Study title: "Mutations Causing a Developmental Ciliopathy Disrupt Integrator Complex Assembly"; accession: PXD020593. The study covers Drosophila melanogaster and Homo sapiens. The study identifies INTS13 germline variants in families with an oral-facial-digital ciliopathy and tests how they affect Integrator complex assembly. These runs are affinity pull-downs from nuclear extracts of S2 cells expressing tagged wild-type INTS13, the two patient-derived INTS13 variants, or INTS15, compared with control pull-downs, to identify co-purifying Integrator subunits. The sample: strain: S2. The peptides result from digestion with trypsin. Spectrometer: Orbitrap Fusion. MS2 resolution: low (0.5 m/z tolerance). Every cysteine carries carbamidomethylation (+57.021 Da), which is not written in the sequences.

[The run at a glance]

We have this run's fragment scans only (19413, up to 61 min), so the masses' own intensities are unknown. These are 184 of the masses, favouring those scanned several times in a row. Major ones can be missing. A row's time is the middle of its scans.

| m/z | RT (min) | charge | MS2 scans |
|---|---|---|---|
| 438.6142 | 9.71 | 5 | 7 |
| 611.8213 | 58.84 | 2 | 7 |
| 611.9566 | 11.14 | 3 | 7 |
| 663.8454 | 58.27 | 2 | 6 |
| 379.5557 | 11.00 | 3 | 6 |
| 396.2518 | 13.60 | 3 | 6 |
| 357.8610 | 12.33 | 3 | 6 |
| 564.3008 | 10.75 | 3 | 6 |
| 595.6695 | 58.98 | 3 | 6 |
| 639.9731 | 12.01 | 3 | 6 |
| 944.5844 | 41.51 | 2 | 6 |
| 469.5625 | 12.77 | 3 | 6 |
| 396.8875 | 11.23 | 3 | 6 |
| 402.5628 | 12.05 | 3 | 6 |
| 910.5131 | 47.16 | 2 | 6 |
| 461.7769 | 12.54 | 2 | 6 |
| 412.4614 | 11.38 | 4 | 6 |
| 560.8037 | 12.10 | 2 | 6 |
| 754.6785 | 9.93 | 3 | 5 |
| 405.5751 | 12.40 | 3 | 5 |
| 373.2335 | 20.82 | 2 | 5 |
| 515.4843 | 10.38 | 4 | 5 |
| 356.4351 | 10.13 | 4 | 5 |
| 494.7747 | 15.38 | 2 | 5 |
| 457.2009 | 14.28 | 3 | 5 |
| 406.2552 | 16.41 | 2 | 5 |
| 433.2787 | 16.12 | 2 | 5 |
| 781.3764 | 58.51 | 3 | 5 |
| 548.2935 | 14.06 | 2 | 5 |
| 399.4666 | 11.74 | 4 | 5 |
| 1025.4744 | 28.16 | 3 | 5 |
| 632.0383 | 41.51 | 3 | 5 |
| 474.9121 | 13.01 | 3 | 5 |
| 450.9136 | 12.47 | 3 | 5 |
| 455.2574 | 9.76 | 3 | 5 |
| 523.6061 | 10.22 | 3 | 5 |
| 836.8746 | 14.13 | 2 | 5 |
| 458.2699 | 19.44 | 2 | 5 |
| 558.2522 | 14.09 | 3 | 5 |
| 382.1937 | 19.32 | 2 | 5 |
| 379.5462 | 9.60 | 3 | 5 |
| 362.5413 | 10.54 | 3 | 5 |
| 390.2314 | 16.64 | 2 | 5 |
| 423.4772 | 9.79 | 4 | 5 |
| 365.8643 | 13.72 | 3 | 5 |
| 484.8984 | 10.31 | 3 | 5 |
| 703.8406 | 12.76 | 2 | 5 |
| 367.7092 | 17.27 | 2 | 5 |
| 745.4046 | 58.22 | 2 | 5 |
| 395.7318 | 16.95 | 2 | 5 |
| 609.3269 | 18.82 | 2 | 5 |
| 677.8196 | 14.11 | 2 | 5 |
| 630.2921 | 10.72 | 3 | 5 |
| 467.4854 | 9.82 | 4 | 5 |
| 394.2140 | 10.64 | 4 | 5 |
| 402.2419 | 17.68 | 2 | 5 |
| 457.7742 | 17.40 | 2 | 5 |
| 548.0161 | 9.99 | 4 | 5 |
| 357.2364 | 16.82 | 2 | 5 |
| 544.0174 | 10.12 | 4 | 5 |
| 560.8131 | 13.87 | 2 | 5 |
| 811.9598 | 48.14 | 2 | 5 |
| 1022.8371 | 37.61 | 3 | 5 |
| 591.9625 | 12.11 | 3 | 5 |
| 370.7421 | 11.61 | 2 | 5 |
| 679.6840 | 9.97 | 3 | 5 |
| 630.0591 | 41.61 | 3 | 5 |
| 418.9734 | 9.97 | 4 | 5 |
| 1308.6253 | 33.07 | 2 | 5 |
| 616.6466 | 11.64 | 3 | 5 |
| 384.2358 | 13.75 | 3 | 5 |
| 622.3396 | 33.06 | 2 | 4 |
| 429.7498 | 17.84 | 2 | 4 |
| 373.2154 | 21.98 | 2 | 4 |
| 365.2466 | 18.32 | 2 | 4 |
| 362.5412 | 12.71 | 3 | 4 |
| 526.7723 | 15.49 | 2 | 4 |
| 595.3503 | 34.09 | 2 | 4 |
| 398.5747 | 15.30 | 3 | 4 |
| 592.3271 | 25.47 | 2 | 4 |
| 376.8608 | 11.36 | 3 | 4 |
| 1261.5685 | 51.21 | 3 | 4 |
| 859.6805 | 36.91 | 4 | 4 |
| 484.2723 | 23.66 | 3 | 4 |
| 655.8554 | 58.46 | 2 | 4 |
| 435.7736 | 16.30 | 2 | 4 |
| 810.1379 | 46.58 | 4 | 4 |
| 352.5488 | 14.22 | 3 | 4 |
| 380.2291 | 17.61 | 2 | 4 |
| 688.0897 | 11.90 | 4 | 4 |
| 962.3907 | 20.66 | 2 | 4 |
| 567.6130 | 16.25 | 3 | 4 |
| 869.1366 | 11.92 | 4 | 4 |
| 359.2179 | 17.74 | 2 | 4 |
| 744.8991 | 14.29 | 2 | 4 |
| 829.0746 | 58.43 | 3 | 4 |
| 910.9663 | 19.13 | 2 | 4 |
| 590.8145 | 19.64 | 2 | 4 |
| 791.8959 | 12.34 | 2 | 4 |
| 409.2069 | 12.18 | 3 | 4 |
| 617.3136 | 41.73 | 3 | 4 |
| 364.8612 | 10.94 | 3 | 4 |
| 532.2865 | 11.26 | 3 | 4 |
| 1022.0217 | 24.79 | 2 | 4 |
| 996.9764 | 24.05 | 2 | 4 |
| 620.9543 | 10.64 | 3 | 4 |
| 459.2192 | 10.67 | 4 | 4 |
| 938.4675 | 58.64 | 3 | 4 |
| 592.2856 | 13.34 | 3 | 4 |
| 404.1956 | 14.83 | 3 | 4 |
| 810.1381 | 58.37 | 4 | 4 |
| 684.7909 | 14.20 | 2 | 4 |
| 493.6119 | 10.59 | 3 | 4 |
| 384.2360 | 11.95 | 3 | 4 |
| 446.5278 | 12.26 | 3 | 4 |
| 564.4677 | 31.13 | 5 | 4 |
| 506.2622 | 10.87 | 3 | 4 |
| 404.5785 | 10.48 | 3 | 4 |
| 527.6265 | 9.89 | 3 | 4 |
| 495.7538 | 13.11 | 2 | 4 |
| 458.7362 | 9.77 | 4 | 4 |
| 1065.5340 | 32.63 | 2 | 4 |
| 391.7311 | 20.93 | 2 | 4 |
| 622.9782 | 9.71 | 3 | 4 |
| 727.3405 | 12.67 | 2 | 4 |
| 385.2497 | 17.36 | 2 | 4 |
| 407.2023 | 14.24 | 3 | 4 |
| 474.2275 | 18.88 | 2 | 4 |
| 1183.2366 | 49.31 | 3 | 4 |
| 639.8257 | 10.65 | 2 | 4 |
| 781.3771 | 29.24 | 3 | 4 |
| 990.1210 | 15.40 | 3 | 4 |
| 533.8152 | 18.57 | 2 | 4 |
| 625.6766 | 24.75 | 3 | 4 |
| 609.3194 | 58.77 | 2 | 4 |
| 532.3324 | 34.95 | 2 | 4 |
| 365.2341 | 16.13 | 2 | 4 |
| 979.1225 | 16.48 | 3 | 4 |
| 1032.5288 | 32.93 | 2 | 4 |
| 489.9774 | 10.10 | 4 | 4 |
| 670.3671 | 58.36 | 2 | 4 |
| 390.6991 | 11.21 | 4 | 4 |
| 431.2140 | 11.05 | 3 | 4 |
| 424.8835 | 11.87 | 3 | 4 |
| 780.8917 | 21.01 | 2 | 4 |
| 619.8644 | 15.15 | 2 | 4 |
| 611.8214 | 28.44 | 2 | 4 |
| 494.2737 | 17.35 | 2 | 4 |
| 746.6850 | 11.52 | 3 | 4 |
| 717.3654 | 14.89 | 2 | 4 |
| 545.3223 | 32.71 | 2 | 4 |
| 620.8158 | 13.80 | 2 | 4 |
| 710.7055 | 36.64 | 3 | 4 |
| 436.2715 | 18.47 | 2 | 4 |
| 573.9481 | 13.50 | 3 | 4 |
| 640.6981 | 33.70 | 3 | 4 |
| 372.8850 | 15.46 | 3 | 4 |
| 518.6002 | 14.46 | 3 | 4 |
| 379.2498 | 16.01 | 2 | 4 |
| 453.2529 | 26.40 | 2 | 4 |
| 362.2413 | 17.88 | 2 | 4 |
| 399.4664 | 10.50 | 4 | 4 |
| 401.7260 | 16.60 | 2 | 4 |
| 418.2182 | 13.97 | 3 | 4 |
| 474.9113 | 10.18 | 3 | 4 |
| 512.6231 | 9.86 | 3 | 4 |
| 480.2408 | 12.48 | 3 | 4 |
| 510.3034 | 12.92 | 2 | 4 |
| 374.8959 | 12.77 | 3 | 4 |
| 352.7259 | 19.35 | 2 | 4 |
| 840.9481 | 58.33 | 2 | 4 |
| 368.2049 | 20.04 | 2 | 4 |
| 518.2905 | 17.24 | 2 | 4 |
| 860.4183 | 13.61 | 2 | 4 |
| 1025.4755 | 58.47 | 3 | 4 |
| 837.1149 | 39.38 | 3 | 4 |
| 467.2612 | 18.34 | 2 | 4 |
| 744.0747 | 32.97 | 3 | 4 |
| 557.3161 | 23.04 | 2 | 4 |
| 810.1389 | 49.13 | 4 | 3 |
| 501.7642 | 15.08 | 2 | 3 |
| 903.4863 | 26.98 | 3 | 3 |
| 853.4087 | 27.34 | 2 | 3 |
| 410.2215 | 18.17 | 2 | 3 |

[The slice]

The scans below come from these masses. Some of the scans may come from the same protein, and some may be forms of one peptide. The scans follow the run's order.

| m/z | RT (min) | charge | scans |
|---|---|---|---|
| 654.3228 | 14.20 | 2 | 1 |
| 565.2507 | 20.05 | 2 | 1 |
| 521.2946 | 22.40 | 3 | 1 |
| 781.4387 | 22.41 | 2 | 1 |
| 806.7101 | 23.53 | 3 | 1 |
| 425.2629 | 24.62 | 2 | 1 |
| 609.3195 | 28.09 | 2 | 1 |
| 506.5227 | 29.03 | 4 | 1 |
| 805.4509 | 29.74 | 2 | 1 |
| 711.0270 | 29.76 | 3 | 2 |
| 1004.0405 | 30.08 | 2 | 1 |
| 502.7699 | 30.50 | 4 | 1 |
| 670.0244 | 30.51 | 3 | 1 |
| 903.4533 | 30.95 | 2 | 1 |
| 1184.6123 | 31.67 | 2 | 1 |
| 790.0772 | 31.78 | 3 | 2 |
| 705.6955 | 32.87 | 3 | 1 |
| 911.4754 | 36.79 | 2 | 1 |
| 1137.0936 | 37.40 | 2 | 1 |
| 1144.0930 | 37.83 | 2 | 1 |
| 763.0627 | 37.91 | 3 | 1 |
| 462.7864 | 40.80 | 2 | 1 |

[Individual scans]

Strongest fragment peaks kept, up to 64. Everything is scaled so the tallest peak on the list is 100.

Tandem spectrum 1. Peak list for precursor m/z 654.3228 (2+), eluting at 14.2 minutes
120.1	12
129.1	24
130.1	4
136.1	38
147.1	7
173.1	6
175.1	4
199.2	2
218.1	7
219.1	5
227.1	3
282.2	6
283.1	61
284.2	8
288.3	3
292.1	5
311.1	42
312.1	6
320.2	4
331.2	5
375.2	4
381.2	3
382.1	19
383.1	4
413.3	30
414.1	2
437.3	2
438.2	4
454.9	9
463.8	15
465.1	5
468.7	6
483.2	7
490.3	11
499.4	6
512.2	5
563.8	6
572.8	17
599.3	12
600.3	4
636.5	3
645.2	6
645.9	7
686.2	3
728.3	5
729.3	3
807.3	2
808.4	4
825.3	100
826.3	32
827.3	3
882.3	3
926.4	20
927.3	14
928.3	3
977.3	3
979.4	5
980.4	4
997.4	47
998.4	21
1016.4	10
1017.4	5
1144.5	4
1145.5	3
Fragment ions:
m/z 175.1: y1 +R
m/z 288.3: y2 +L
m/z 375.2: y3 +S
m/z 512.2: y4 +H
m/z 599.3: y5 +S
m/z 728.3: y6 +E
m/z 825.3: y7 +P
m/z 413.3: y7++
m/z 926.4: y8 +T
m/z 463.8: y8++
m/z 997.4: y9 +A
m/z 499.4: y9++
m/z 1144.5: y10 +F
m/z 572.8: y10++
m/z 311.1: b2 +YF
m/z 382.1: b3 +A
m/z 483.2: b4 +T
m/z 807.3: y7-H2O
m/z 808.4: y7-NH3
m/z 454.9: y8-H2O++
m/z 979.4: y9-H2O
m/z 490.3: y9-H2O++
m/z 465.1: b4-H2O
m/z 283.1: a2
m/z 120.1: imm(F)
m/z 383.1: b3 isotope
m/z 600.3: y5 isotope
m/z 729.3: y6 isotope
m/z 826.3: y7 isotope
m/z 927.3: y8 isotope
m/z 998.4: y9 isotope
m/z 1145.5: y10 isotope
Sequence: YFATPESHSLR, 0.99
From: Integrator complex subunit 3 (IntS3, Q7PLS8)

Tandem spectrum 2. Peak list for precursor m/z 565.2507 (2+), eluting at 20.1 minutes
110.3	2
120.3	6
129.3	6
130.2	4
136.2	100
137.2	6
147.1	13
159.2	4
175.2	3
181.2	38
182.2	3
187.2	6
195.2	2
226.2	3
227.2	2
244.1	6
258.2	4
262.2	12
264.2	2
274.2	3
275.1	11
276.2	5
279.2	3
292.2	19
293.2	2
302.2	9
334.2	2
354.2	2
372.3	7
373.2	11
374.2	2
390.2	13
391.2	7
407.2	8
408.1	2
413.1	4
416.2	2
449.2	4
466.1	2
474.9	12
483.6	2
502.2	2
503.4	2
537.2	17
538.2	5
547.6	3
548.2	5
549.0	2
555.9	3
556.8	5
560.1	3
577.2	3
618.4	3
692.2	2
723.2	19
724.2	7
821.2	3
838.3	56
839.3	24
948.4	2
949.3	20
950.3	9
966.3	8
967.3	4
Fragment ions:
m/z 147.1: y1 +K
m/z 262.2: y2 +D
m/z 390.2: y3 +Q
m/z 537.2: y4 +F
m/z 838.3: y6 +DW
m/z 292.2: b2 +YQ
m/z 407.2: b3 +D
m/z 244.1: y2-H2O
m/z 372.3: y3-H2O
m/z 373.2: y3-NH3
m/z 948.4: y7-H2O
m/z 474.9: y7-H2O++
m/z 274.2: b2-H2O
m/z 275.1: b2-NH3
m/z 264.2: a2
m/z 723.2: y5 or b5-NH3
m/z 966.3: y7 or b7-NH3
m/z 159.2: imm(W)
m/z 374.2: y3-NH3 isotope
m/z 408.1: b3 isotope
m/z 538.2: y4 isotope
m/z 839.3: y6 isotope
Sequence: YQDWFQDK, 0.99
From: Integrator complex subunit 3 (IntS3, Q7PLS8)

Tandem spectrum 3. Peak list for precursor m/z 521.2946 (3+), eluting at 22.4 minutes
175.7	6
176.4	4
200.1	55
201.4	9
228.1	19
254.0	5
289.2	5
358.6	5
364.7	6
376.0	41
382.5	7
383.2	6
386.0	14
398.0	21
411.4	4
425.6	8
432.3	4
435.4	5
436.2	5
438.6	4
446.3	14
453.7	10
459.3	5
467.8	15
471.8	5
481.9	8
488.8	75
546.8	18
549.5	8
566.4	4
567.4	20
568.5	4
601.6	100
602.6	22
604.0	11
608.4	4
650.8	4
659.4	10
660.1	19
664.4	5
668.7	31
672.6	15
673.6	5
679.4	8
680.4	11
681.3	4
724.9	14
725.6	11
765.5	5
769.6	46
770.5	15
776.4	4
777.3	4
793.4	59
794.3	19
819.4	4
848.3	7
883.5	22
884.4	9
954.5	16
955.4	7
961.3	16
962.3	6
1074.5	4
Fragment ions:
m/z 601.6: y5
m/z 672.6: y6 +A
m/z 769.6: y7 +P
m/z 883.5: y8 +N
m/z 954.5: y9 +A
m/z 546.8: y10++ +H
m/z 604.0: y11++ +D
m/z 668.7: y12++ +E
m/z 724.9: y13++ +I
m/z 608.4: b5
m/z 679.4: b6 +A
m/z 793.4: b7 +N
m/z 961.3: b9 +PA
m/z 1074.5: b10 +L
m/z 659.4: y12-H2O++
m/z 776.4: b7-NH3
m/z 602.6: y5 isotope
m/z 673.6: y6 isotope
m/z 770.5: y7 isotope
m/z 794.3: b7 isotope
m/z 884.4: y8 isotope
m/z 955.4: y9 isotope
m/z 962.3: b9 isotope
Sequence: LIEDHANPALLSLR, 0.99
From: Integrator complex subunit 3 (IntS3, Q7PLS8)

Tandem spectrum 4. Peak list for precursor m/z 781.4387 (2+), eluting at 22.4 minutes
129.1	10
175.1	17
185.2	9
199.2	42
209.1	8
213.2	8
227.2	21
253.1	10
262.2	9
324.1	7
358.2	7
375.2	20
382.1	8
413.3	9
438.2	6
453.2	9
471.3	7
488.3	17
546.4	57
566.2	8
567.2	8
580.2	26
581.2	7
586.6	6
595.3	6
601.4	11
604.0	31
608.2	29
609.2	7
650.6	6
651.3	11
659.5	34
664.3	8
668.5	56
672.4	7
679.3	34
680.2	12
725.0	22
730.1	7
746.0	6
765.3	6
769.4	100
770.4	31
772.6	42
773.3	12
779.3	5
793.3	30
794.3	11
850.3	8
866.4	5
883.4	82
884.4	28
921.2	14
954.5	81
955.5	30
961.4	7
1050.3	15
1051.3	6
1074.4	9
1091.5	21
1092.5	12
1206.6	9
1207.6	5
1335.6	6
The same neutral mass as scan 3, at another charge and at about the same time. Recurring here: scan 3's y6, y7, y8, y9, y10++, y11++, y12++ and y13++.
Fragment ions:
m/z 175.1: y1 +R
m/z 375.2: y3 +SL
m/z 488.3: y4 +L
m/z 601.4: y5 +L
m/z 672.4: y6 +A
m/z 769.4: y7 +P
m/z 883.4: y8 +N
m/z 954.5: y9 +A
m/z 1091.5: y10 +H
m/z 546.4: y10++
m/z 1206.6: y11 +D
m/z 604.0: y11++
m/z 1335.6: y12 +E
m/z 668.5: y12++
m/z 725.0: y13++ +I
m/z 227.2: b2 +LI
m/z 608.2: b5 +EDH
m/z 679.3: b6 +A
m/z 793.3: b7 +N
m/z 961.4: b9 +PA
m/z 1074.4: b10 +L
m/z 358.2: y3-NH3
m/z 866.4: y8-NH3
m/z 659.5: y12-H2O++
m/z 209.1: b2-H2O
m/z 453.2: b4-H2O
m/z 199.2: a2
m/z 580.2: a5
m/z 651.3: a6
m/z 765.3: a7
m/z 772.6: parent-H2O++
m/z 773.3: parent-NH3++
m/z 609.2: b5 isotope
m/z 680.2: b6 isotope
m/z 770.4: y7 isotope
m/z 794.3: b7 isotope
m/z 884.4: y8 isotope
m/z 955.5: y9 isotope
m/z 1092.5: y10 isotope
m/z 1207.6: y11 isotope
Sequence: LIEDHANPALLSLR, 0.99
From: Integrator complex subunit 3 (IntS3, Q7PLS8)

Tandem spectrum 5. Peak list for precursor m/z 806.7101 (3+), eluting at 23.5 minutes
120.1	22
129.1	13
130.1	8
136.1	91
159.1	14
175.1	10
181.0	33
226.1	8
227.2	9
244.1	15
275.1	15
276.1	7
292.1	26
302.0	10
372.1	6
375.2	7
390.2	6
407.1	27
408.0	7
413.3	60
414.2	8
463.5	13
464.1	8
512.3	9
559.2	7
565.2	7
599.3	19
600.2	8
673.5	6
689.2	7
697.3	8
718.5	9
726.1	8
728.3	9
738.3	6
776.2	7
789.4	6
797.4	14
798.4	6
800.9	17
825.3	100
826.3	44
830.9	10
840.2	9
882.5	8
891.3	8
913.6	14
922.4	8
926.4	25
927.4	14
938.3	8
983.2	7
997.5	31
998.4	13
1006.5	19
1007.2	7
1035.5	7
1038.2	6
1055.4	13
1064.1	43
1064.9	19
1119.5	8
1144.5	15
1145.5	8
Compared with scan 1, the neutral mass is about 1110.48 Da heavier. The peaks in common include scan 1's y4, y5, y6, y7, y7++, y8, y9 and y10.
Fragment ions:
m/z 175.1: y1 +R
m/z 375.2: y3 +SL
m/z 512.3: y4 +H
m/z 599.3: y5 +S
m/z 728.3: y6 +E
m/z 825.3: y7 +P
m/z 413.3: y7++
m/z 926.4: y8 +T
m/z 997.5: y9 +A
m/z 1144.5: y10 +F
m/z 718.5: y12++ +KY
m/z 913.6: y15++ +FQD
m/z 1006.5: y16++ +W
m/z 1064.1: y17++ +D
m/z 292.1: b2 +YQ
m/z 407.1: b3 +D
m/z 983.2: b7
m/z 797.4: b12++
m/z 830.9: y14-H2O++
m/z 275.1: b2-NH3
m/z 565.2: a4
m/z 840.2: y14++ or a6
m/z 1055.4: y17-NH3++ or y17-H2O++
m/z 800.9: parent-H2O+++
m/z 120.1: imm(F)
m/z 136.1: imm(Y)
m/z 159.1: imm(W)
m/z 408.0: b3 isotope
m/z 600.2: y5 isotope
m/z 826.3: y7 isotope
m/z 927.4: y8 isotope
m/z 998.4: y9 isotope
m/z 1145.5: y10 isotope
Sequence: YQDWFQDKYFATPESHSLR, 0.99
From: Integrator complex subunit 3 (IntS3, Q7PLS8)

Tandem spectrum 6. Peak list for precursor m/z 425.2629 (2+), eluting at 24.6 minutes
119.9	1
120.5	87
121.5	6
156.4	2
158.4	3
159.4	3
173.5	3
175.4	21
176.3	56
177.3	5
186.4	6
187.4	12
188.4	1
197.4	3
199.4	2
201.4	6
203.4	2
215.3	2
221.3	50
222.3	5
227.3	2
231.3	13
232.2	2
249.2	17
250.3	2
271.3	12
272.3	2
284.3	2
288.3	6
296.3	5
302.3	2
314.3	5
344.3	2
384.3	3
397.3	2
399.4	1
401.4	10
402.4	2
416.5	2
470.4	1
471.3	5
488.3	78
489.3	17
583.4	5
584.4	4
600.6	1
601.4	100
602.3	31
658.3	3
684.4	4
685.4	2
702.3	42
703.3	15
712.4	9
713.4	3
Fragment ions:
m/z 175.4: y1 +R
m/z 288.3: y2 +I
m/z 401.4: y3 +L
m/z 488.3: y4 +S
m/z 601.4: y5 +I
m/z 702.3: y6 +T
m/z 249.2: b2 +FT
m/z 271.3: y2-NH3
m/z 384.3: y3-NH3
m/z 471.3: y4-NH3
m/z 583.4: y5-H2O
m/z 231.3: b2-H2O
m/z 344.3: b3-H2O
m/z 221.3: a2
m/z 402.4: y3 isotope
m/z 489.3: y4 isotope
m/z 602.3: y5 isotope
m/z 703.3: y6 isotope
Sequence: FTISLIR, 0.99
From: Integrator complex subunit 3 (IntS3, Q7PLS8)

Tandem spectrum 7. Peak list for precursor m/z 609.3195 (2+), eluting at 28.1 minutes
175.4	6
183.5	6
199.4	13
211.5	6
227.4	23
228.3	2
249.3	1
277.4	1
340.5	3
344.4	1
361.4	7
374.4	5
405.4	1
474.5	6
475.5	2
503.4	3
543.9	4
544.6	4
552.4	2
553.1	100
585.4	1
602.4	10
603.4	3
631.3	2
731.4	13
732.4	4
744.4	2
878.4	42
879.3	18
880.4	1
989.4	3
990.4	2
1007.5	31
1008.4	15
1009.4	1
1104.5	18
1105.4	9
Fragment ions:
m/z 175.4: y1 +R
m/z 361.4: y2 +W
m/z 474.5: y3 +L
m/z 602.4: y4 +Q
m/z 731.4: y5 +E
m/z 878.4: y6 +F
m/z 1007.5: y7 +E
m/z 1104.5: y8 +P
m/z 553.1: y8++
m/z 211.5: b2 +IP
m/z 340.5: b3 +E
m/z 744.4: b6 +FEQ
m/z 989.4: y7-H2O
m/z 543.9: y8-H2O++
m/z 183.5: a2
m/z 475.5: y3 isotope
m/z 603.4: y4 isotope
m/z 732.4: y5 isotope
m/z 879.3: y6 isotope
m/z 990.4: y7-H2O isotope
m/z 1008.4: y7 isotope
m/z 1105.4: y8 isotope
Sequence: IPEFEQLWR, 0.99
From: Integrator complex subunit 3 (IntS3, Q7PLS8)

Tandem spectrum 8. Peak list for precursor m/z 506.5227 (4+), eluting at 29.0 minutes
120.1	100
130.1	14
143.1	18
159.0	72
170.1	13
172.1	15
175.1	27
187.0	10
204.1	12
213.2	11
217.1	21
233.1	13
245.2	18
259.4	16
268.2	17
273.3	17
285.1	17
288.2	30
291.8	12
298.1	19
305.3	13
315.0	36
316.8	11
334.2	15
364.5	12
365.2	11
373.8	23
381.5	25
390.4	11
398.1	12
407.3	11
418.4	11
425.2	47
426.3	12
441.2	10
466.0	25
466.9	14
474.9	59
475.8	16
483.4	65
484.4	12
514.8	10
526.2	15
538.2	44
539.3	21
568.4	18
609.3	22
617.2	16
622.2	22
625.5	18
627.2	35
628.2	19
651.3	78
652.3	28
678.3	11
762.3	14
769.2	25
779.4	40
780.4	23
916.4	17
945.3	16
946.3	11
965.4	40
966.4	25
Fragment ions:
m/z 175.1: y1 +R
m/z 288.2: y2 +I
m/z 425.2: y3 +H
m/z 213.2: y3++
m/z 538.2: y4 +L
m/z 651.3: y5 +L
m/z 779.4: y6 +Q
m/z 390.4: y6++
m/z 965.4: y7 +W
m/z 483.4: y7++
m/z 568.4: y9++ +GI
m/z 625.5: y10++ +N
m/z 398.1: b3 +M[Oxidation]LH
m/z 526.2: b4 +Q
m/z 627.2: b5 +T
m/z 945.3: b8 +FNG
m/z 233.1: a2
m/z 120.1: imm(F)
m/z 159.0: imm(W)
m/z 426.3: y3 isotope
m/z 539.3: y4 isotope
m/z 628.2: b5 isotope
m/z 652.3: y5 isotope
m/z 780.4: y6 isotope
m/z 946.3: b8 isotope
m/z 966.4: y7 isotope
Sequence: M[Oxidation]LHQTFNGIWQLLHIR, 0.98
From: Integrator complex subunit 3 (IntS3, Q7PLS8)

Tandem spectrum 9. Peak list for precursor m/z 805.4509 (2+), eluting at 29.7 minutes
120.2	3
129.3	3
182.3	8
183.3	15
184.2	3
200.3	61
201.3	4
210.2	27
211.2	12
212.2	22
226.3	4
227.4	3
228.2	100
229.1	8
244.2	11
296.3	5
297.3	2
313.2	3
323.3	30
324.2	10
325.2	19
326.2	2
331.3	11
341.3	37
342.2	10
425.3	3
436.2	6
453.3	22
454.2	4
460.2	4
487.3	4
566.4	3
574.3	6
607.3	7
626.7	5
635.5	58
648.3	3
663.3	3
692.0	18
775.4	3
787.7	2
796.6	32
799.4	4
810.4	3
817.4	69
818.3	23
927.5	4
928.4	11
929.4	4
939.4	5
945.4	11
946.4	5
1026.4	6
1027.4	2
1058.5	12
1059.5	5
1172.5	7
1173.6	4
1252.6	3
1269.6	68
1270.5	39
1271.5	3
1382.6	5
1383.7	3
Fragment ions:
m/z 244.2: y2 +PK
m/z 331.3: y3 +S
m/z 460.2: y4 +E
m/z 607.3: y5 +F
m/z 817.4: y7 +PL
m/z 945.4: y8 +Q
m/z 1058.5: y9 +L
m/z 1172.5: y10 +N
m/z 1269.6: y11 +P
m/z 635.5: y11++
m/z 1382.6: y12 +I
m/z 692.0: y12++
m/z 228.2: b2 +QV
m/z 341.3: b3 +I
m/z 226.3: y2-H2O
m/z 799.4: y7-H2O
m/z 927.5: y8-H2O
m/z 928.4: y8-NH3
m/z 1252.6: y11-NH3
m/z 210.2: b2-H2O
m/z 323.3: b3-H2O
m/z 648.3: b6-NH3
m/z 775.4: b7-H2O
m/z 200.3: a2
m/z 796.6: parent-H2O++
m/z 120.2: imm(F)
m/z 818.3: y7 isotope
m/z 929.4: y8-NH3 isotope
m/z 946.4: y8 isotope
m/z 1059.5: y9 isotope
m/z 1173.6: y10 isotope
m/z 1270.5: y11 isotope
m/z 1383.7: y12 isotope
Sequence: QVIPNLQPLFESPK, 0.99
From: Integrator complex subunit 3 (IntS3, Q7PLS8)

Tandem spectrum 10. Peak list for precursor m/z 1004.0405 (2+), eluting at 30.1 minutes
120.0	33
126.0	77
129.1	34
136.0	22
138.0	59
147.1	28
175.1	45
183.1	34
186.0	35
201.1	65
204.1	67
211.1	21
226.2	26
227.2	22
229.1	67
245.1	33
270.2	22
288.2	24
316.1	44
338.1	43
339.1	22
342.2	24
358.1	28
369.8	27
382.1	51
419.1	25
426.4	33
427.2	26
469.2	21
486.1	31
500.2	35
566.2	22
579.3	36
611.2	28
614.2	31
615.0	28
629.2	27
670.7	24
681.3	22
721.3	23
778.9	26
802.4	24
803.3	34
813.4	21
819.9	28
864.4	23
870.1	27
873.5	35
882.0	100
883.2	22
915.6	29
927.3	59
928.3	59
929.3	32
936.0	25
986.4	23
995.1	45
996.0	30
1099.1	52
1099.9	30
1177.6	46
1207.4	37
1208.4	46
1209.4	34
Compared with scan 8, this peptide measures about 16.00 Da lighter. Recurring here: that scan's y1 and y2. Moved by the same mass: that scan's b3 to 382.1, b5 to 611.2.
Fragment ions:
m/z 175.1: y1 +R
m/z 288.2: y2 +I
m/z 813.4: y13++
m/z 882.0: y14++ +H
m/z 245.1: b2 +ML
m/z 382.1: b3 +H
m/z 611.2: b5 +QT
m/z 270.2: y2-H2O
m/z 995.1: parent-H2O++
m/z 120.0: imm(F)
Sequence: MLHQTFNGIWQLLHIR, 0.90
From: Integrator complex subunit 3 (IntS3, Q7PLS8)

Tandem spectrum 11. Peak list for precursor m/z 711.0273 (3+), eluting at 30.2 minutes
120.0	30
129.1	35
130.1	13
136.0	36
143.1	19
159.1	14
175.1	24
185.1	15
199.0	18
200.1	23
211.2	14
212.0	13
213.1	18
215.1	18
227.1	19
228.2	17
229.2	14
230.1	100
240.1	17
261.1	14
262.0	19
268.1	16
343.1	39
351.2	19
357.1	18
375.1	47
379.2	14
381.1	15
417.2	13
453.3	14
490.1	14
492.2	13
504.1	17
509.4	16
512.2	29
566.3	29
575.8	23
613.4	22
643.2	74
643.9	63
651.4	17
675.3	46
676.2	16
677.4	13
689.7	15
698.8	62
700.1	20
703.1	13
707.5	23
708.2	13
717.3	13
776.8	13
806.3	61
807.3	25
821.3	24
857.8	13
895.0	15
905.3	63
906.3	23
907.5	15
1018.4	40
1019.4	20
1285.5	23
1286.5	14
Fragment ions:
m/z 175.1: y1 +R
m/z 375.1: y3 +SI
m/z 512.2: y4 +H
m/z 675.3: y5 +Y
m/z 806.3: y6 +M
m/z 905.3: y7 +V
m/z 453.3: y7++
m/z 1018.4: y8 +L
m/z 566.3: y9++ +I
m/z 1285.5: y11 +PG
m/z 643.2: y11++
m/z 821.3: y14++ +NIE
m/z 895.0: y15++ +M[Oxidation]
m/z 230.1: b2 +DN
m/z 343.1: b3 +I
m/z 490.1: b4 +M[Oxidation]
m/z 717.3: b6 +NI
m/z 357.1: y3-H2O
m/z 698.8: y12-H2O++
m/z 213.1: b2-NH3
m/z 136.0: imm(Y)
m/z 676.2: y5 isotope
m/z 807.3: y6 isotope
m/z 906.3: y7 isotope
m/z 1019.4: y8 isotope
m/z 1286.5: y11 isotope
Sequence: DNIM[Oxidation]NIEPGILVMYHSIR, 0.99
From: Integrator complex subunit 3 (IntS3, Q7PLS8)

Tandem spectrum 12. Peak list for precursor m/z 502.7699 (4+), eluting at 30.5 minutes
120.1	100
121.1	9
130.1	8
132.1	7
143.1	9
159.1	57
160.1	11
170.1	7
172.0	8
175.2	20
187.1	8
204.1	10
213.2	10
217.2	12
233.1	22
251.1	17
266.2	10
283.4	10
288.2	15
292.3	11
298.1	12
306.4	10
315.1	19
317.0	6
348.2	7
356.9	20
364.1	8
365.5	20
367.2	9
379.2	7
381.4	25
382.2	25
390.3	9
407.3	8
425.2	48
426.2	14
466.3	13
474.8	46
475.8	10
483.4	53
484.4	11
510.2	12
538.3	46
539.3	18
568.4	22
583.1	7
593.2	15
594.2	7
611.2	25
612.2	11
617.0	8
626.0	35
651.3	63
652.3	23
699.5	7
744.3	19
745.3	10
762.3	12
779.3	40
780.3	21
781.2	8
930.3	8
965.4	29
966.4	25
Against scan 10, the neutral mass is about 0.98 Da heavier. Shared peaks include scan 10's b5, y1 and y2.
Fragment ions:
m/z 175.2: y1 +R
m/z 288.2: y2 +I
m/z 425.2: y3 +H
m/z 213.2: y3++
m/z 538.3: y4 +L
m/z 651.3: y5 +L
m/z 779.3: y6 +Q
m/z 390.3: y6++
m/z 965.4: y7 +W
m/z 483.4: y7++
m/z 568.4: y9++ +GI
m/z 379.2: y9+++
m/z 626.0: y10++ +N[Deamidated]
m/z 699.5: y11++ +F
m/z 510.2: b4
m/z 611.2: b5 +T
m/z 930.3: b8 +FN[Deamidated]G
m/z 407.3: y3-H2O
m/z 364.1: b3-H2O
m/z 593.2: b5-H2O
m/z 120.1: imm(F)
m/z 159.1: imm(W)
m/z 426.2: y3 isotope
m/z 539.3: y4 isotope
m/z 612.2: b5 isotope
m/z 652.3: y5 isotope
m/z 780.3: y6 isotope
Sequence: MLHQTFN[Deamidated]GIWQLLHIR, 0.98
From: Integrator complex subunit 3 (IntS3, Q7PLS8)

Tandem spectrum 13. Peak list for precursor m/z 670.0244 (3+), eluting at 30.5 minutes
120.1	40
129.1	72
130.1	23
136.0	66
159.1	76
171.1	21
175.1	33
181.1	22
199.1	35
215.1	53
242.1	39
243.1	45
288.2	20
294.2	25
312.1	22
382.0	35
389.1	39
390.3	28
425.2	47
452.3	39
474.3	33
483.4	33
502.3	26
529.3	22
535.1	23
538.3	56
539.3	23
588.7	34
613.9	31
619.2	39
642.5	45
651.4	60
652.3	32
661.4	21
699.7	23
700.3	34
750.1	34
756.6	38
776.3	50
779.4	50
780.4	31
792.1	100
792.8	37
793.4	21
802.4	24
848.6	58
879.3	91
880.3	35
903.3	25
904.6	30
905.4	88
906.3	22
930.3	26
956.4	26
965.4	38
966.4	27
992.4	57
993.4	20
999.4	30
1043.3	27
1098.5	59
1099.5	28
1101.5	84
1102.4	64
Same neutral mass as scan 12, in a different charge state and at about the same time. The peaks in common include that scan's y2, y3, y4, y5, y6, y7, y7++ and y11++.
Fragment ions:
m/z 175.1: y1 +R
m/z 288.2: y2 +I
m/z 425.2: y3 +H
m/z 538.3: y4 +L
m/z 651.4: y5 +L
m/z 779.4: y6 +Q
m/z 965.4: y7 +W
m/z 483.4: y7++
m/z 699.7: y11++
m/z 750.1: y12++ +T
m/z 588.7: y14+++ +HQ
m/z 382.0: b3 +MLH
m/z 930.3: b8
m/z 1043.3: b9 +I
m/z 792.8: b13++
m/z 120.1: imm(F)
m/z 159.1: imm(W)
m/z 539.3: y4 isotope
m/z 652.3: y5 isotope
m/z 780.4: y6 isotope
m/z 966.4: y7 isotope
Sequence: MLHQTFN[Deamidated]GIWQLLHIR, 0.90
From: Integrator complex subunit 3 (IntS3, Q7PLS8)

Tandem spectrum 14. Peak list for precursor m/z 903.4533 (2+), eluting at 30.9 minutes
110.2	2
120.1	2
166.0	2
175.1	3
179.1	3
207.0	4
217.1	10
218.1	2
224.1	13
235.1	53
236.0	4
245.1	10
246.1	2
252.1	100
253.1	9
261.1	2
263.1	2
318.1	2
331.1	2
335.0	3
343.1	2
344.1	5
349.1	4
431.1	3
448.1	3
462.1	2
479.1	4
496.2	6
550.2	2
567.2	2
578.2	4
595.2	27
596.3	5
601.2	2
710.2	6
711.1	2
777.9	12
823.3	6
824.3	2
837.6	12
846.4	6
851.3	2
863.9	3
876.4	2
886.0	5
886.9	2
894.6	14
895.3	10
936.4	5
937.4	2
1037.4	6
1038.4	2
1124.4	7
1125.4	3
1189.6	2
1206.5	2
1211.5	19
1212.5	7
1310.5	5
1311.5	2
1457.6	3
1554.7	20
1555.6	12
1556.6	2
Fragment ions:
m/z 175.1: y1 +R
m/z 335.0: y2 +C
m/z 448.1: y3 +L
m/z 710.2: y5 +DF
m/z 823.3: y6 +L
m/z 936.4: y7 +L
m/z 1037.4: y8 +T
m/z 1124.4: y9 +S
m/z 1310.5: y11 +VS
m/z 1457.6: y12 +F
m/z 1554.7: y13 +P
m/z 777.9: y13++
m/z 846.4: y14++ +H
m/z 252.1: b2 +NH
m/z 349.1: b3 +P
m/z 496.2: b4 +F
m/z 431.1: y3-NH3
m/z 837.6: y14-H2O++
m/z 235.1: b2-NH3
m/z 331.1: b3-H2O
m/z 479.1: b4-NH3
m/z 224.1: a2
m/z 567.2: a5
m/z 595.2: y4 or b5
m/z 1211.5: y10 or b11
m/z 894.6: parent-H2O++
m/z 895.3: parent-NH3++
m/z 120.1: imm(F)
m/z 711.1: y5 isotope
m/z 824.3: y6 isotope
m/z 937.4: y7 isotope
m/z 1038.4: y8 isotope
m/z 1125.4: y9 isotope
m/z 1311.5: y11 isotope
m/z 1555.6: y13 isotope
Sequence: NHPFVSSTLLDFLCR, 0.99
From: Integrator complex subunit 3 (IntS3, Q7PLS8)

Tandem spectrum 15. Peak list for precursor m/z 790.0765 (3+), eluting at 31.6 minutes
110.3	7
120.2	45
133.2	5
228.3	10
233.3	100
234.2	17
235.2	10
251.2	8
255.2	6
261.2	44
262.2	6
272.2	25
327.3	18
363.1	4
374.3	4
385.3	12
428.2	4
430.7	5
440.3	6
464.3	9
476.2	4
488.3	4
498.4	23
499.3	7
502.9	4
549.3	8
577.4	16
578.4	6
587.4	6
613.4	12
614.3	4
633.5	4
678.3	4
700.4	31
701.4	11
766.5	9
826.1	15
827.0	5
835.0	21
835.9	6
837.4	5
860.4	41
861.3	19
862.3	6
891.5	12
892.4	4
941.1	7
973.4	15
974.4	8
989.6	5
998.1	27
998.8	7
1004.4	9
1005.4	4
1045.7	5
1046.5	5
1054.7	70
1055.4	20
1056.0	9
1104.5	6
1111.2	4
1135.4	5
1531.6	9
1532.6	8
Fragment ions:
m/z 272.2: y2 +PR
m/z 385.3: y3 +I
m/z 498.4: y4 +I
m/z 613.4: y5 +D
m/z 860.4: y7 +CS
m/z 430.7: y7++
m/z 973.4: y8 +L
m/z 1104.5: y9 +M
m/z 766.5: y13++
m/z 891.5: y15++ +IH
m/z 941.1: y16++ +V
m/z 998.1: y17++ +N
m/z 1054.7: y18++ +I
m/z 1111.2: y19++ +I
m/z 261.2: b2 +FI
m/z 374.3: b3 +I
m/z 488.3: b4 +N
m/z 587.4: b5 +V
m/z 837.4: b7 +IH
m/z 255.2: y2-NH3
m/z 1045.7: y18-H2O++
m/z 233.3: a2
m/z 700.4: y6 or b6
m/z 826.1: b14-H2O++ or y14-H2O++
m/z 835.0: y14++ or b14++
m/z 120.2: imm(F)
m/z 499.3: y4 isotope
m/z 614.3: y5 isotope
m/z 861.3: y7 isotope
m/z 974.4: y8 isotope
Sequence: FIINVIHPTNDMLCSDIIPR, 0.99
From: Integrator complex subunit 3 (IntS3, Q7PLS8)

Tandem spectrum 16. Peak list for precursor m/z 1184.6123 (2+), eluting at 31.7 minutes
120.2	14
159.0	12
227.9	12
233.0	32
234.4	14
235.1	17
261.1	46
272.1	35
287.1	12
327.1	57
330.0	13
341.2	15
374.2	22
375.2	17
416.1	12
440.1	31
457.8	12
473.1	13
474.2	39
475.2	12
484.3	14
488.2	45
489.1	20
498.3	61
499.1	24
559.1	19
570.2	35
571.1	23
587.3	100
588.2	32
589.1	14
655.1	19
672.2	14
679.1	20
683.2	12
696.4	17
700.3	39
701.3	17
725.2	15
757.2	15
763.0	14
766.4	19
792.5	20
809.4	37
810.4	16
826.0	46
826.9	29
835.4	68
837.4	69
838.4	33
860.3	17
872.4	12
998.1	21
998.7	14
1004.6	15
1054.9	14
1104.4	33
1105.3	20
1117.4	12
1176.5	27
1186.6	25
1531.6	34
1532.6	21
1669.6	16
The same neutral mass as scan 15, in a different charge state and at about the same time. Recurring here: that scan's b7, y2, y4, y7, y9, y13++, y17++ and y18++.
Fragment ions:
m/z 272.1: y2 +PR
m/z 498.3: y4 +II
m/z 700.3: y6 +SD
m/z 860.3: y7 +C
m/z 1104.4: y9 +ML
m/z 1531.6: y13
m/z 766.4: y13++
m/z 998.1: y17++
m/z 1054.9: y18++ +I
m/z 261.1: b2 +FI
m/z 374.2: b3 +I
m/z 488.2: b4 +N
m/z 587.3: b5 +V
m/z 837.4: b7 +IH
m/z 570.2: b5-NH3
m/z 233.0: a2
m/z 809.4: a7
m/z 683.2: b6-NH3 or y6-NH3
m/z 826.0: y14-H2O++ or b14-H2O++
m/z 835.4: y14++ or b14++
m/z 1176.5: parent-NH3++
m/z 489.1: b4 isotope
m/z 499.1: y4 isotope
m/z 588.2: b5 isotope
m/z 701.3: y6 isotope
m/z 838.4: b7 isotope
m/z 1105.3: y9 isotope
m/z 1532.6: y13 isotope
Sequence: FIINVIHPTNDMLCSDIIPR, 0.99
From: Integrator complex subunit 3 (IntS3, Q7PLS8)

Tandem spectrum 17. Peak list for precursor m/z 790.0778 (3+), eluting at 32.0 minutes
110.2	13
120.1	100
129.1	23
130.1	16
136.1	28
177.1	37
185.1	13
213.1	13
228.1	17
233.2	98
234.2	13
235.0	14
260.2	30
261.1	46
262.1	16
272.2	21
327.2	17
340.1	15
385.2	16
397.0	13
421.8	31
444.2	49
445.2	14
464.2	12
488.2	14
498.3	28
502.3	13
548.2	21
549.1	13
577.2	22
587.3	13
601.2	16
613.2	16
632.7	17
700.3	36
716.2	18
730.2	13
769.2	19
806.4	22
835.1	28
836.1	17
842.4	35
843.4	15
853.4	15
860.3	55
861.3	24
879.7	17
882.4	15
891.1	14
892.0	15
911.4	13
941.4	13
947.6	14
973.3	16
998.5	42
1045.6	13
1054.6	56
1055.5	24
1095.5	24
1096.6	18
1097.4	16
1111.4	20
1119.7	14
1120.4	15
The same neutral mass as scan 16, in a different charge state and at about the same time. The peaks in common include scan 16's b4, b5, y2, y4, y6, y7, y17++ and y18++.
Fragment ions:
m/z 272.2: y2 +PR
m/z 385.2: y3 +I
m/z 498.3: y4 +I
m/z 613.2: y5 +D
m/z 700.3: y6 +S
m/z 860.3: y7 +C
m/z 973.3: y8 +L
m/z 941.4: y16++
m/z 998.5: y17++ +N
m/z 1054.6: y18++ +I
m/z 261.1: b2 +FI
m/z 488.2: b4 +IN
m/z 587.3: b5 +V
m/z 632.7: b11++
m/z 1045.6: y18-H2O++
m/z 233.2: a2
m/z 835.1: b14++ or y14++
m/z 120.1: imm(F)
m/z 861.3: y7 isotope
Sequence: FIINVIHPTNDMLCSDIIPR, 0.99
From: Integrator complex subunit 3 (IntS3, Q7PLS8)

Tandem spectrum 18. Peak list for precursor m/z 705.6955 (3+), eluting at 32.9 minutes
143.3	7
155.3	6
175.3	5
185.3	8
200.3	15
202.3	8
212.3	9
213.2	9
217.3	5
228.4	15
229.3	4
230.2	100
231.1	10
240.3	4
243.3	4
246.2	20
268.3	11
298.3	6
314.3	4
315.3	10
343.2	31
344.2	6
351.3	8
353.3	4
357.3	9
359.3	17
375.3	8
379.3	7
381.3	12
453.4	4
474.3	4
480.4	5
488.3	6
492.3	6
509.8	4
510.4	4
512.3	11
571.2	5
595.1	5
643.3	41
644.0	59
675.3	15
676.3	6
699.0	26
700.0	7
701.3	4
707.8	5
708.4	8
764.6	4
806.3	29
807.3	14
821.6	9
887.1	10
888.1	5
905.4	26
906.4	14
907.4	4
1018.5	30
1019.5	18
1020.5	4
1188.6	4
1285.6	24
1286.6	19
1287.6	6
Against scan 11, this peptide measures about 16.00 Da lighter. Recurring here: that scan's y5, y6, y7, y7++, y8, y11, y11++ and y14++. Moved by the same mass, divided by the ion's charge: scan 11's b4 to 474.3, b6 to 701.3, y15++ to 887.1.
Fragment ions:
m/z 375.3: y3 +SIR
m/z 512.3: y4 +H
m/z 675.3: y5 +Y
m/z 806.3: y6 +M
m/z 905.4: y7 +V
m/z 453.4: y7++
m/z 1018.5: y8 +L
m/z 1188.6: y10 +GI
m/z 595.1: y10++
m/z 1285.6: y11 +P
m/z 643.3: y11++
m/z 707.8: y12++ +E
m/z 764.6: y13++ +I
m/z 821.6: y14++ +N
m/z 887.1: y15++ +M
m/z 230.2: b2 +DN
m/z 343.2: b3 +I
m/z 474.3: b4 +M
m/z 701.3: b6 +NI
m/z 351.3: b6++
m/z 357.3: y3-H2O
m/z 571.2: b5-NH3
m/z 676.3: y5 isotope
m/z 807.3: y6 isotope
m/z 906.4: y7 isotope
m/z 1019.5: y8 isotope
m/z 1286.6: y11 isotope
Sequence: DNIMNIEPGILVMYHSIR, 0.99
From: Integrator complex subunit 3 (IntS3, Q7PLS8)

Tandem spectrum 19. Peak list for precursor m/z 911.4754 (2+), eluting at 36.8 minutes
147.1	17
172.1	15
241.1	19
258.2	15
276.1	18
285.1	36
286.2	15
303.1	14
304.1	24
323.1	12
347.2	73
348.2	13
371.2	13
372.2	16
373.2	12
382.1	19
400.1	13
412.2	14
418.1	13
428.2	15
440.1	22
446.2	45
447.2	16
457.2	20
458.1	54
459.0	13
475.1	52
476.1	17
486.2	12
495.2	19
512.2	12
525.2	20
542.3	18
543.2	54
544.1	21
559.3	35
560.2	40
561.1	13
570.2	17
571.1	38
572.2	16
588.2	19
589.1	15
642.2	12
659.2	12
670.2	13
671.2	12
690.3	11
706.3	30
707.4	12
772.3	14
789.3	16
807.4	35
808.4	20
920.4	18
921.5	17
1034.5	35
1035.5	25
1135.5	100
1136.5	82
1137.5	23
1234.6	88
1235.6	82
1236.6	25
Fragment ions:
m/z 147.1: y1 +K
m/z 276.1: y2 +E
m/z 347.2: y3 +A
m/z 446.2: y4 +V
m/z 559.3: y5 +L
m/z 706.3: y6 +F
m/z 807.4: y7 +T
m/z 920.4: y8 +L
m/z 1034.5: y9 +N
m/z 1135.5: y10 +T
m/z 1234.6: y11 +V
m/z 304.1: b3 +DGM
m/z 418.1: b4 +N
m/z 475.1: b5 +G
m/z 588.2: b6 +I
m/z 428.2: y4-H2O
m/z 400.1: b4-H2O
m/z 457.2: b5-H2O
m/z 458.1: b5-NH3
m/z 570.2: b6-H2O
m/z 571.1: b6-NH3
m/z 670.2: b7-NH3
m/z 560.2: a6
m/z 659.2: a7
m/z 447.2: y4 isotope
m/z 459.0: b5-NH3 isotope
m/z 476.1: b5 isotope
m/z 572.2: b6-NH3 isotope
m/z 707.4: y6 isotope
m/z 808.4: y7 isotope
m/z 1035.5: y9 isotope
m/z 1136.5: y10 isotope
m/z 1235.6: y11 isotope
Sequence: DGMNGIVTNLTFLVAEK, 0.99
From: Integrator complex subunit 3 (IntS3, Q7PLS8)

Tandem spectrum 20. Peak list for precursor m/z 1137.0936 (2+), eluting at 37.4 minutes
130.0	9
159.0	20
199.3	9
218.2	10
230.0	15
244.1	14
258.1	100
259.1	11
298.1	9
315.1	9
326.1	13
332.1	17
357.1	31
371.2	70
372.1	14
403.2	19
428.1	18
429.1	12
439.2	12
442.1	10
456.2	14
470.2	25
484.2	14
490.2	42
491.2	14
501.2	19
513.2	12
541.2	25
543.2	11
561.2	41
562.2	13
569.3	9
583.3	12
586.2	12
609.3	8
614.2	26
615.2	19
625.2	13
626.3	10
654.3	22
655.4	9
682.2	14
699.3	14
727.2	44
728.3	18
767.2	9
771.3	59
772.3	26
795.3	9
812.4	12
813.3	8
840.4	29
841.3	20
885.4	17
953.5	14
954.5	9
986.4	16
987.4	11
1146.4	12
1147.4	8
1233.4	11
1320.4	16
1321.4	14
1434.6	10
Fragment ions:
m/z 218.2: y2 +AK
m/z 332.1: y3 +N
m/z 403.2: y4 +A
m/z 490.2: y5 +S
m/z 561.2: y6 +A
m/z 771.3: y8 +PI
m/z 885.4: y9 +N
m/z 986.4: y10 +T
m/z 1146.4: y11 +C
m/z 1233.4: y12 +S
m/z 1320.4: y13 +S
m/z 258.1: b2 +WA
m/z 371.2: b3 +I
m/z 484.2: b4 +I
m/z 541.2: b5 +G
m/z 727.2: b6 +W
m/z 840.4: b7 +L
m/z 953.5: b8 +I
m/z 130.0: y1-NH3
m/z 543.2: y6-H2O
m/z 230.0: a2
m/z 456.2: a4
m/z 513.2: a5
m/z 699.3: a6
m/z 812.4: a7
m/z 372.1: b3 isotope
m/z 491.2: y5 isotope
m/z 562.2: y6 isotope
m/z 728.3: b6 isotope
m/z 772.3: y8 isotope
m/z 841.3: b7 isotope
m/z 954.5: b8 isotope
m/z 987.4: y10 isotope
m/z 1147.4: y11 isotope
m/z 1321.4: y13 isotope
Sequence: WAIIGWLISSCTNPIASANAK, 0.99
From: Integrator complex subunit 3 (IntS3, Q7PLS8)

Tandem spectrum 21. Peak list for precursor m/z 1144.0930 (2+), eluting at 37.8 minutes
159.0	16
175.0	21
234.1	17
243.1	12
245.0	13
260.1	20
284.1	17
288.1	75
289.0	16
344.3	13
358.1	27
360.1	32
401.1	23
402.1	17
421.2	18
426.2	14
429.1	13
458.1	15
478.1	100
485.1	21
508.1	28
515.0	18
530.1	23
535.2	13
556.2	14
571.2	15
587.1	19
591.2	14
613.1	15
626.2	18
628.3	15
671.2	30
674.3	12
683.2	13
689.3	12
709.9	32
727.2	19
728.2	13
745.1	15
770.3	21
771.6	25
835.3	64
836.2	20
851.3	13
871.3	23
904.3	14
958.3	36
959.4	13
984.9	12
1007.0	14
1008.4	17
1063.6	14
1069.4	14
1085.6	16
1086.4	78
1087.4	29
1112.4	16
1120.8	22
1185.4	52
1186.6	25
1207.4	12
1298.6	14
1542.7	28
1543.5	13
Fragment ions:
m/z 175.0: y1 +R
m/z 421.2: y3 +FV
m/z 508.1: y4 +S
m/z 671.2: y5 +Y
m/z 770.3: y6 +V
m/z 871.3: y7 +T
m/z 958.3: y8 +S
m/z 1086.4: y9 +Q
m/z 1185.4: y10 +V
m/z 1298.6: y11 +L
m/z 1542.7: y13 +PF
m/z 288.1: b2 +TW
m/z 401.1: b3 +L
m/z 530.1: b4 +E
m/z 745.1: b6 +TN
m/z 1069.4: y9-NH3
m/z 613.1: b5-H2O
m/z 727.2: b6-H2O
m/z 260.1: a2
m/z 159.0: imm(W)
m/z 959.4: y8 isotope
m/z 1087.4: y9 isotope
m/z 1186.6: y10 isotope
Sequence: TWLETNPFLVQSTVYSFVR, 0.99
From: Integrator complex subunit 3 (IntS3, Q7PLS8)

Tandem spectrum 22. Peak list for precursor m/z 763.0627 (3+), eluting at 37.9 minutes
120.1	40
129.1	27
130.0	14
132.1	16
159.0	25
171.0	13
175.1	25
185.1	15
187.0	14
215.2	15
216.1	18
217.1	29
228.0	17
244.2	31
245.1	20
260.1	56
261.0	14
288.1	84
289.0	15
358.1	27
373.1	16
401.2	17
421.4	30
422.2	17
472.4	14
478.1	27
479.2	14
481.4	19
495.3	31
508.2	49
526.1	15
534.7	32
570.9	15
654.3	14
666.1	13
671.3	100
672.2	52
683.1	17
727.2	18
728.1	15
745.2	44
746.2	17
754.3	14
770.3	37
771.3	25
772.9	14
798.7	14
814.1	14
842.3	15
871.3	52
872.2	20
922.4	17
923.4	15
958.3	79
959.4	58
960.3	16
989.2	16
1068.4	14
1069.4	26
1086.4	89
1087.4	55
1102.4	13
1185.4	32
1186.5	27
The same neutral mass as scan 21, at another charge and at about the same time. Recurring here: that scan's y1, y4, y5, y6, y7, y8, y9 and y10.
Fragment ions:
m/z 175.1: y1 +R
m/z 508.2: y4 +SFV
m/z 671.3: y5 +Y
m/z 770.3: y6 +V
m/z 871.3: y7 +T
m/z 958.3: y8 +S
m/z 1086.4: y9 +Q
m/z 1185.4: y10 +V
m/z 288.1: b2 +TW
m/z 401.2: b3 +L
m/z 745.2: b6 +ETN
m/z 842.3: b7 +P
m/z 989.2: b8 +F
m/z 495.3: b8++
m/z 1102.4: b9 +L
m/z 727.2: b6-H2O
m/z 260.1: a2
m/z 373.1: a3 or b6++
m/z 120.1: imm(F)
m/z 159.0: imm(W)
m/z 672.2: y5 isotope
m/z 746.2: b6 isotope
m/z 872.2: y7 isotope
m/z 959.4: y8 isotope
m/z 1087.4: y9 isotope
m/z 1186.5: y10 isotope
Sequence: TWLETNPFLVQSTVYSFVR, 0.99
From: Integrator complex subunit 3 (IntS3, Q7PLS8)

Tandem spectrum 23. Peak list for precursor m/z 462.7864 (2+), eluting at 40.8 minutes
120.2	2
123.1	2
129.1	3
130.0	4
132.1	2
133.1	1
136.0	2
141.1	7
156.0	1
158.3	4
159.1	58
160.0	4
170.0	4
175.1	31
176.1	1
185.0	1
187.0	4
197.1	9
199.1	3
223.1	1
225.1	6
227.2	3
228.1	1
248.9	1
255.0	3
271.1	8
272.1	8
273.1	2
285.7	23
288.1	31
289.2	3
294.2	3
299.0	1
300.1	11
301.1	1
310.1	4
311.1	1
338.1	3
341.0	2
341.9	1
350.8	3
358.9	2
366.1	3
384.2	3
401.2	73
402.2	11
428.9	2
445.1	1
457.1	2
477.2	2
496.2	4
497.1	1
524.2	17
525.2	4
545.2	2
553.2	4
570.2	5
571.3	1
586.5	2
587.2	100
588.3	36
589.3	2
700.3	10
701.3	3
Fragment ions:
m/z 175.1: y1 +R
m/z 288.1: y2 +L
m/z 401.2: y3 +L
m/z 587.2: y4 +W
m/z 294.2: y4++
m/z 700.3: y5 +I
m/z 350.8: y5++
m/z 225.1: b2 +[Gln->pyro-Glu]-QL
m/z 338.1: b3 +I
m/z 524.2: b4 +W
m/z 271.1: y2-NH3
m/z 384.2: y3-NH3
m/z 570.2: y4-NH3
m/z 197.1: a2
m/z 310.1: a3
m/z 496.2: a4
m/z 159.1: imm(W)
m/z 402.2: y3 isotope
m/z 525.2: b4 isotope
m/z 571.3: y4-NH3 isotope
m/z 588.3: y4 isotope
m/z 701.3: y5 isotope
Sequence: [Gln->pyro-Glu]-QLIWLLR, 0.99
From: Integrator complex subunit 3 (IntS3, Q7PLS8)

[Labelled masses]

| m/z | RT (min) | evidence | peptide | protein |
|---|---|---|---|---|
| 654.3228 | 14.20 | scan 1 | YFATPESHSLR | IntS3 |
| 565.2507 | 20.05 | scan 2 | YQDWFQDK | IntS3 |
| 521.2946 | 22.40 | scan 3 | LIEDHANPALLSLR | IntS3 |
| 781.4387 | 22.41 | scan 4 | LIEDHANPALLSLR | IntS3 |
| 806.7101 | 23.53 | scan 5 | YQDWFQDKYFATPESHSLR | IntS3 |
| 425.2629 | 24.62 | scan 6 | FTISLIR | IntS3 |
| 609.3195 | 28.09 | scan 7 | IPEFEQLWR | IntS3 |
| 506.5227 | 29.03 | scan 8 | M[Oxidation]LHQTFNGIWQLLHIR | IntS3 |
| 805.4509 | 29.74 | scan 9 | QVIPNLQPLFESPK | IntS3 |
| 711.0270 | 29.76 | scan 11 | DNIM[Oxidation]NIEPGILVMYHSIR | IntS3 |
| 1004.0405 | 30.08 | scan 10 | MLHQTFNGIWQLLHIR | IntS3 |
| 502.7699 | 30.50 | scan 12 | MLHQTFN[Deamidated]GIWQLLHIR | IntS3 |
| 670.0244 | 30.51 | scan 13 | MLHQTFN[Deamidated]GIWQLLHIR | IntS3 |
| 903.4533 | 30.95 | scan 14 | NHPFVSSTLLDFLCR | IntS3 |
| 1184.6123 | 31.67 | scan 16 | FIINVIHPTNDMLCSDIIPR | IntS3 |
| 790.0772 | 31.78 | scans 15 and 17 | FIINVIHPTNDMLCSDIIPR | IntS3 |
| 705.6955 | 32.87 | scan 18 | DNIMNIEPGILVMYHSIR | IntS3 |
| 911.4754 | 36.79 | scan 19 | DGMNGIVTNLTFLVAEK | IntS3 |
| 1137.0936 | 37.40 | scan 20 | WAIIGWLISSCTNPIASANAK | IntS3 |
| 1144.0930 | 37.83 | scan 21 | TWLETNPFLVQSTVYSFVR | IntS3 |
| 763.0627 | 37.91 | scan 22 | TWLETNPFLVQSTVYSFVR | IntS3 |
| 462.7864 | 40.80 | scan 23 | [Gln->pyro-Glu]-QLIWLLR | IntS3 |

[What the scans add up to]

- Scans 1, 2, 3, 4, 5, 6, 7, 8, 9, 10, 11, 12, 13, 14, 15, 16, 17, 18, 19, 20, 21, 22 and 23: 15 peptides of Integrator complex subunit 3 (IntS3, Q7PLS8). These scans cover residues 95-111, 122-128, 174-206, 212-218, 241-249, 257-272, 305-323, 329-369, 384-416 and 444-457 of its 1068 residues.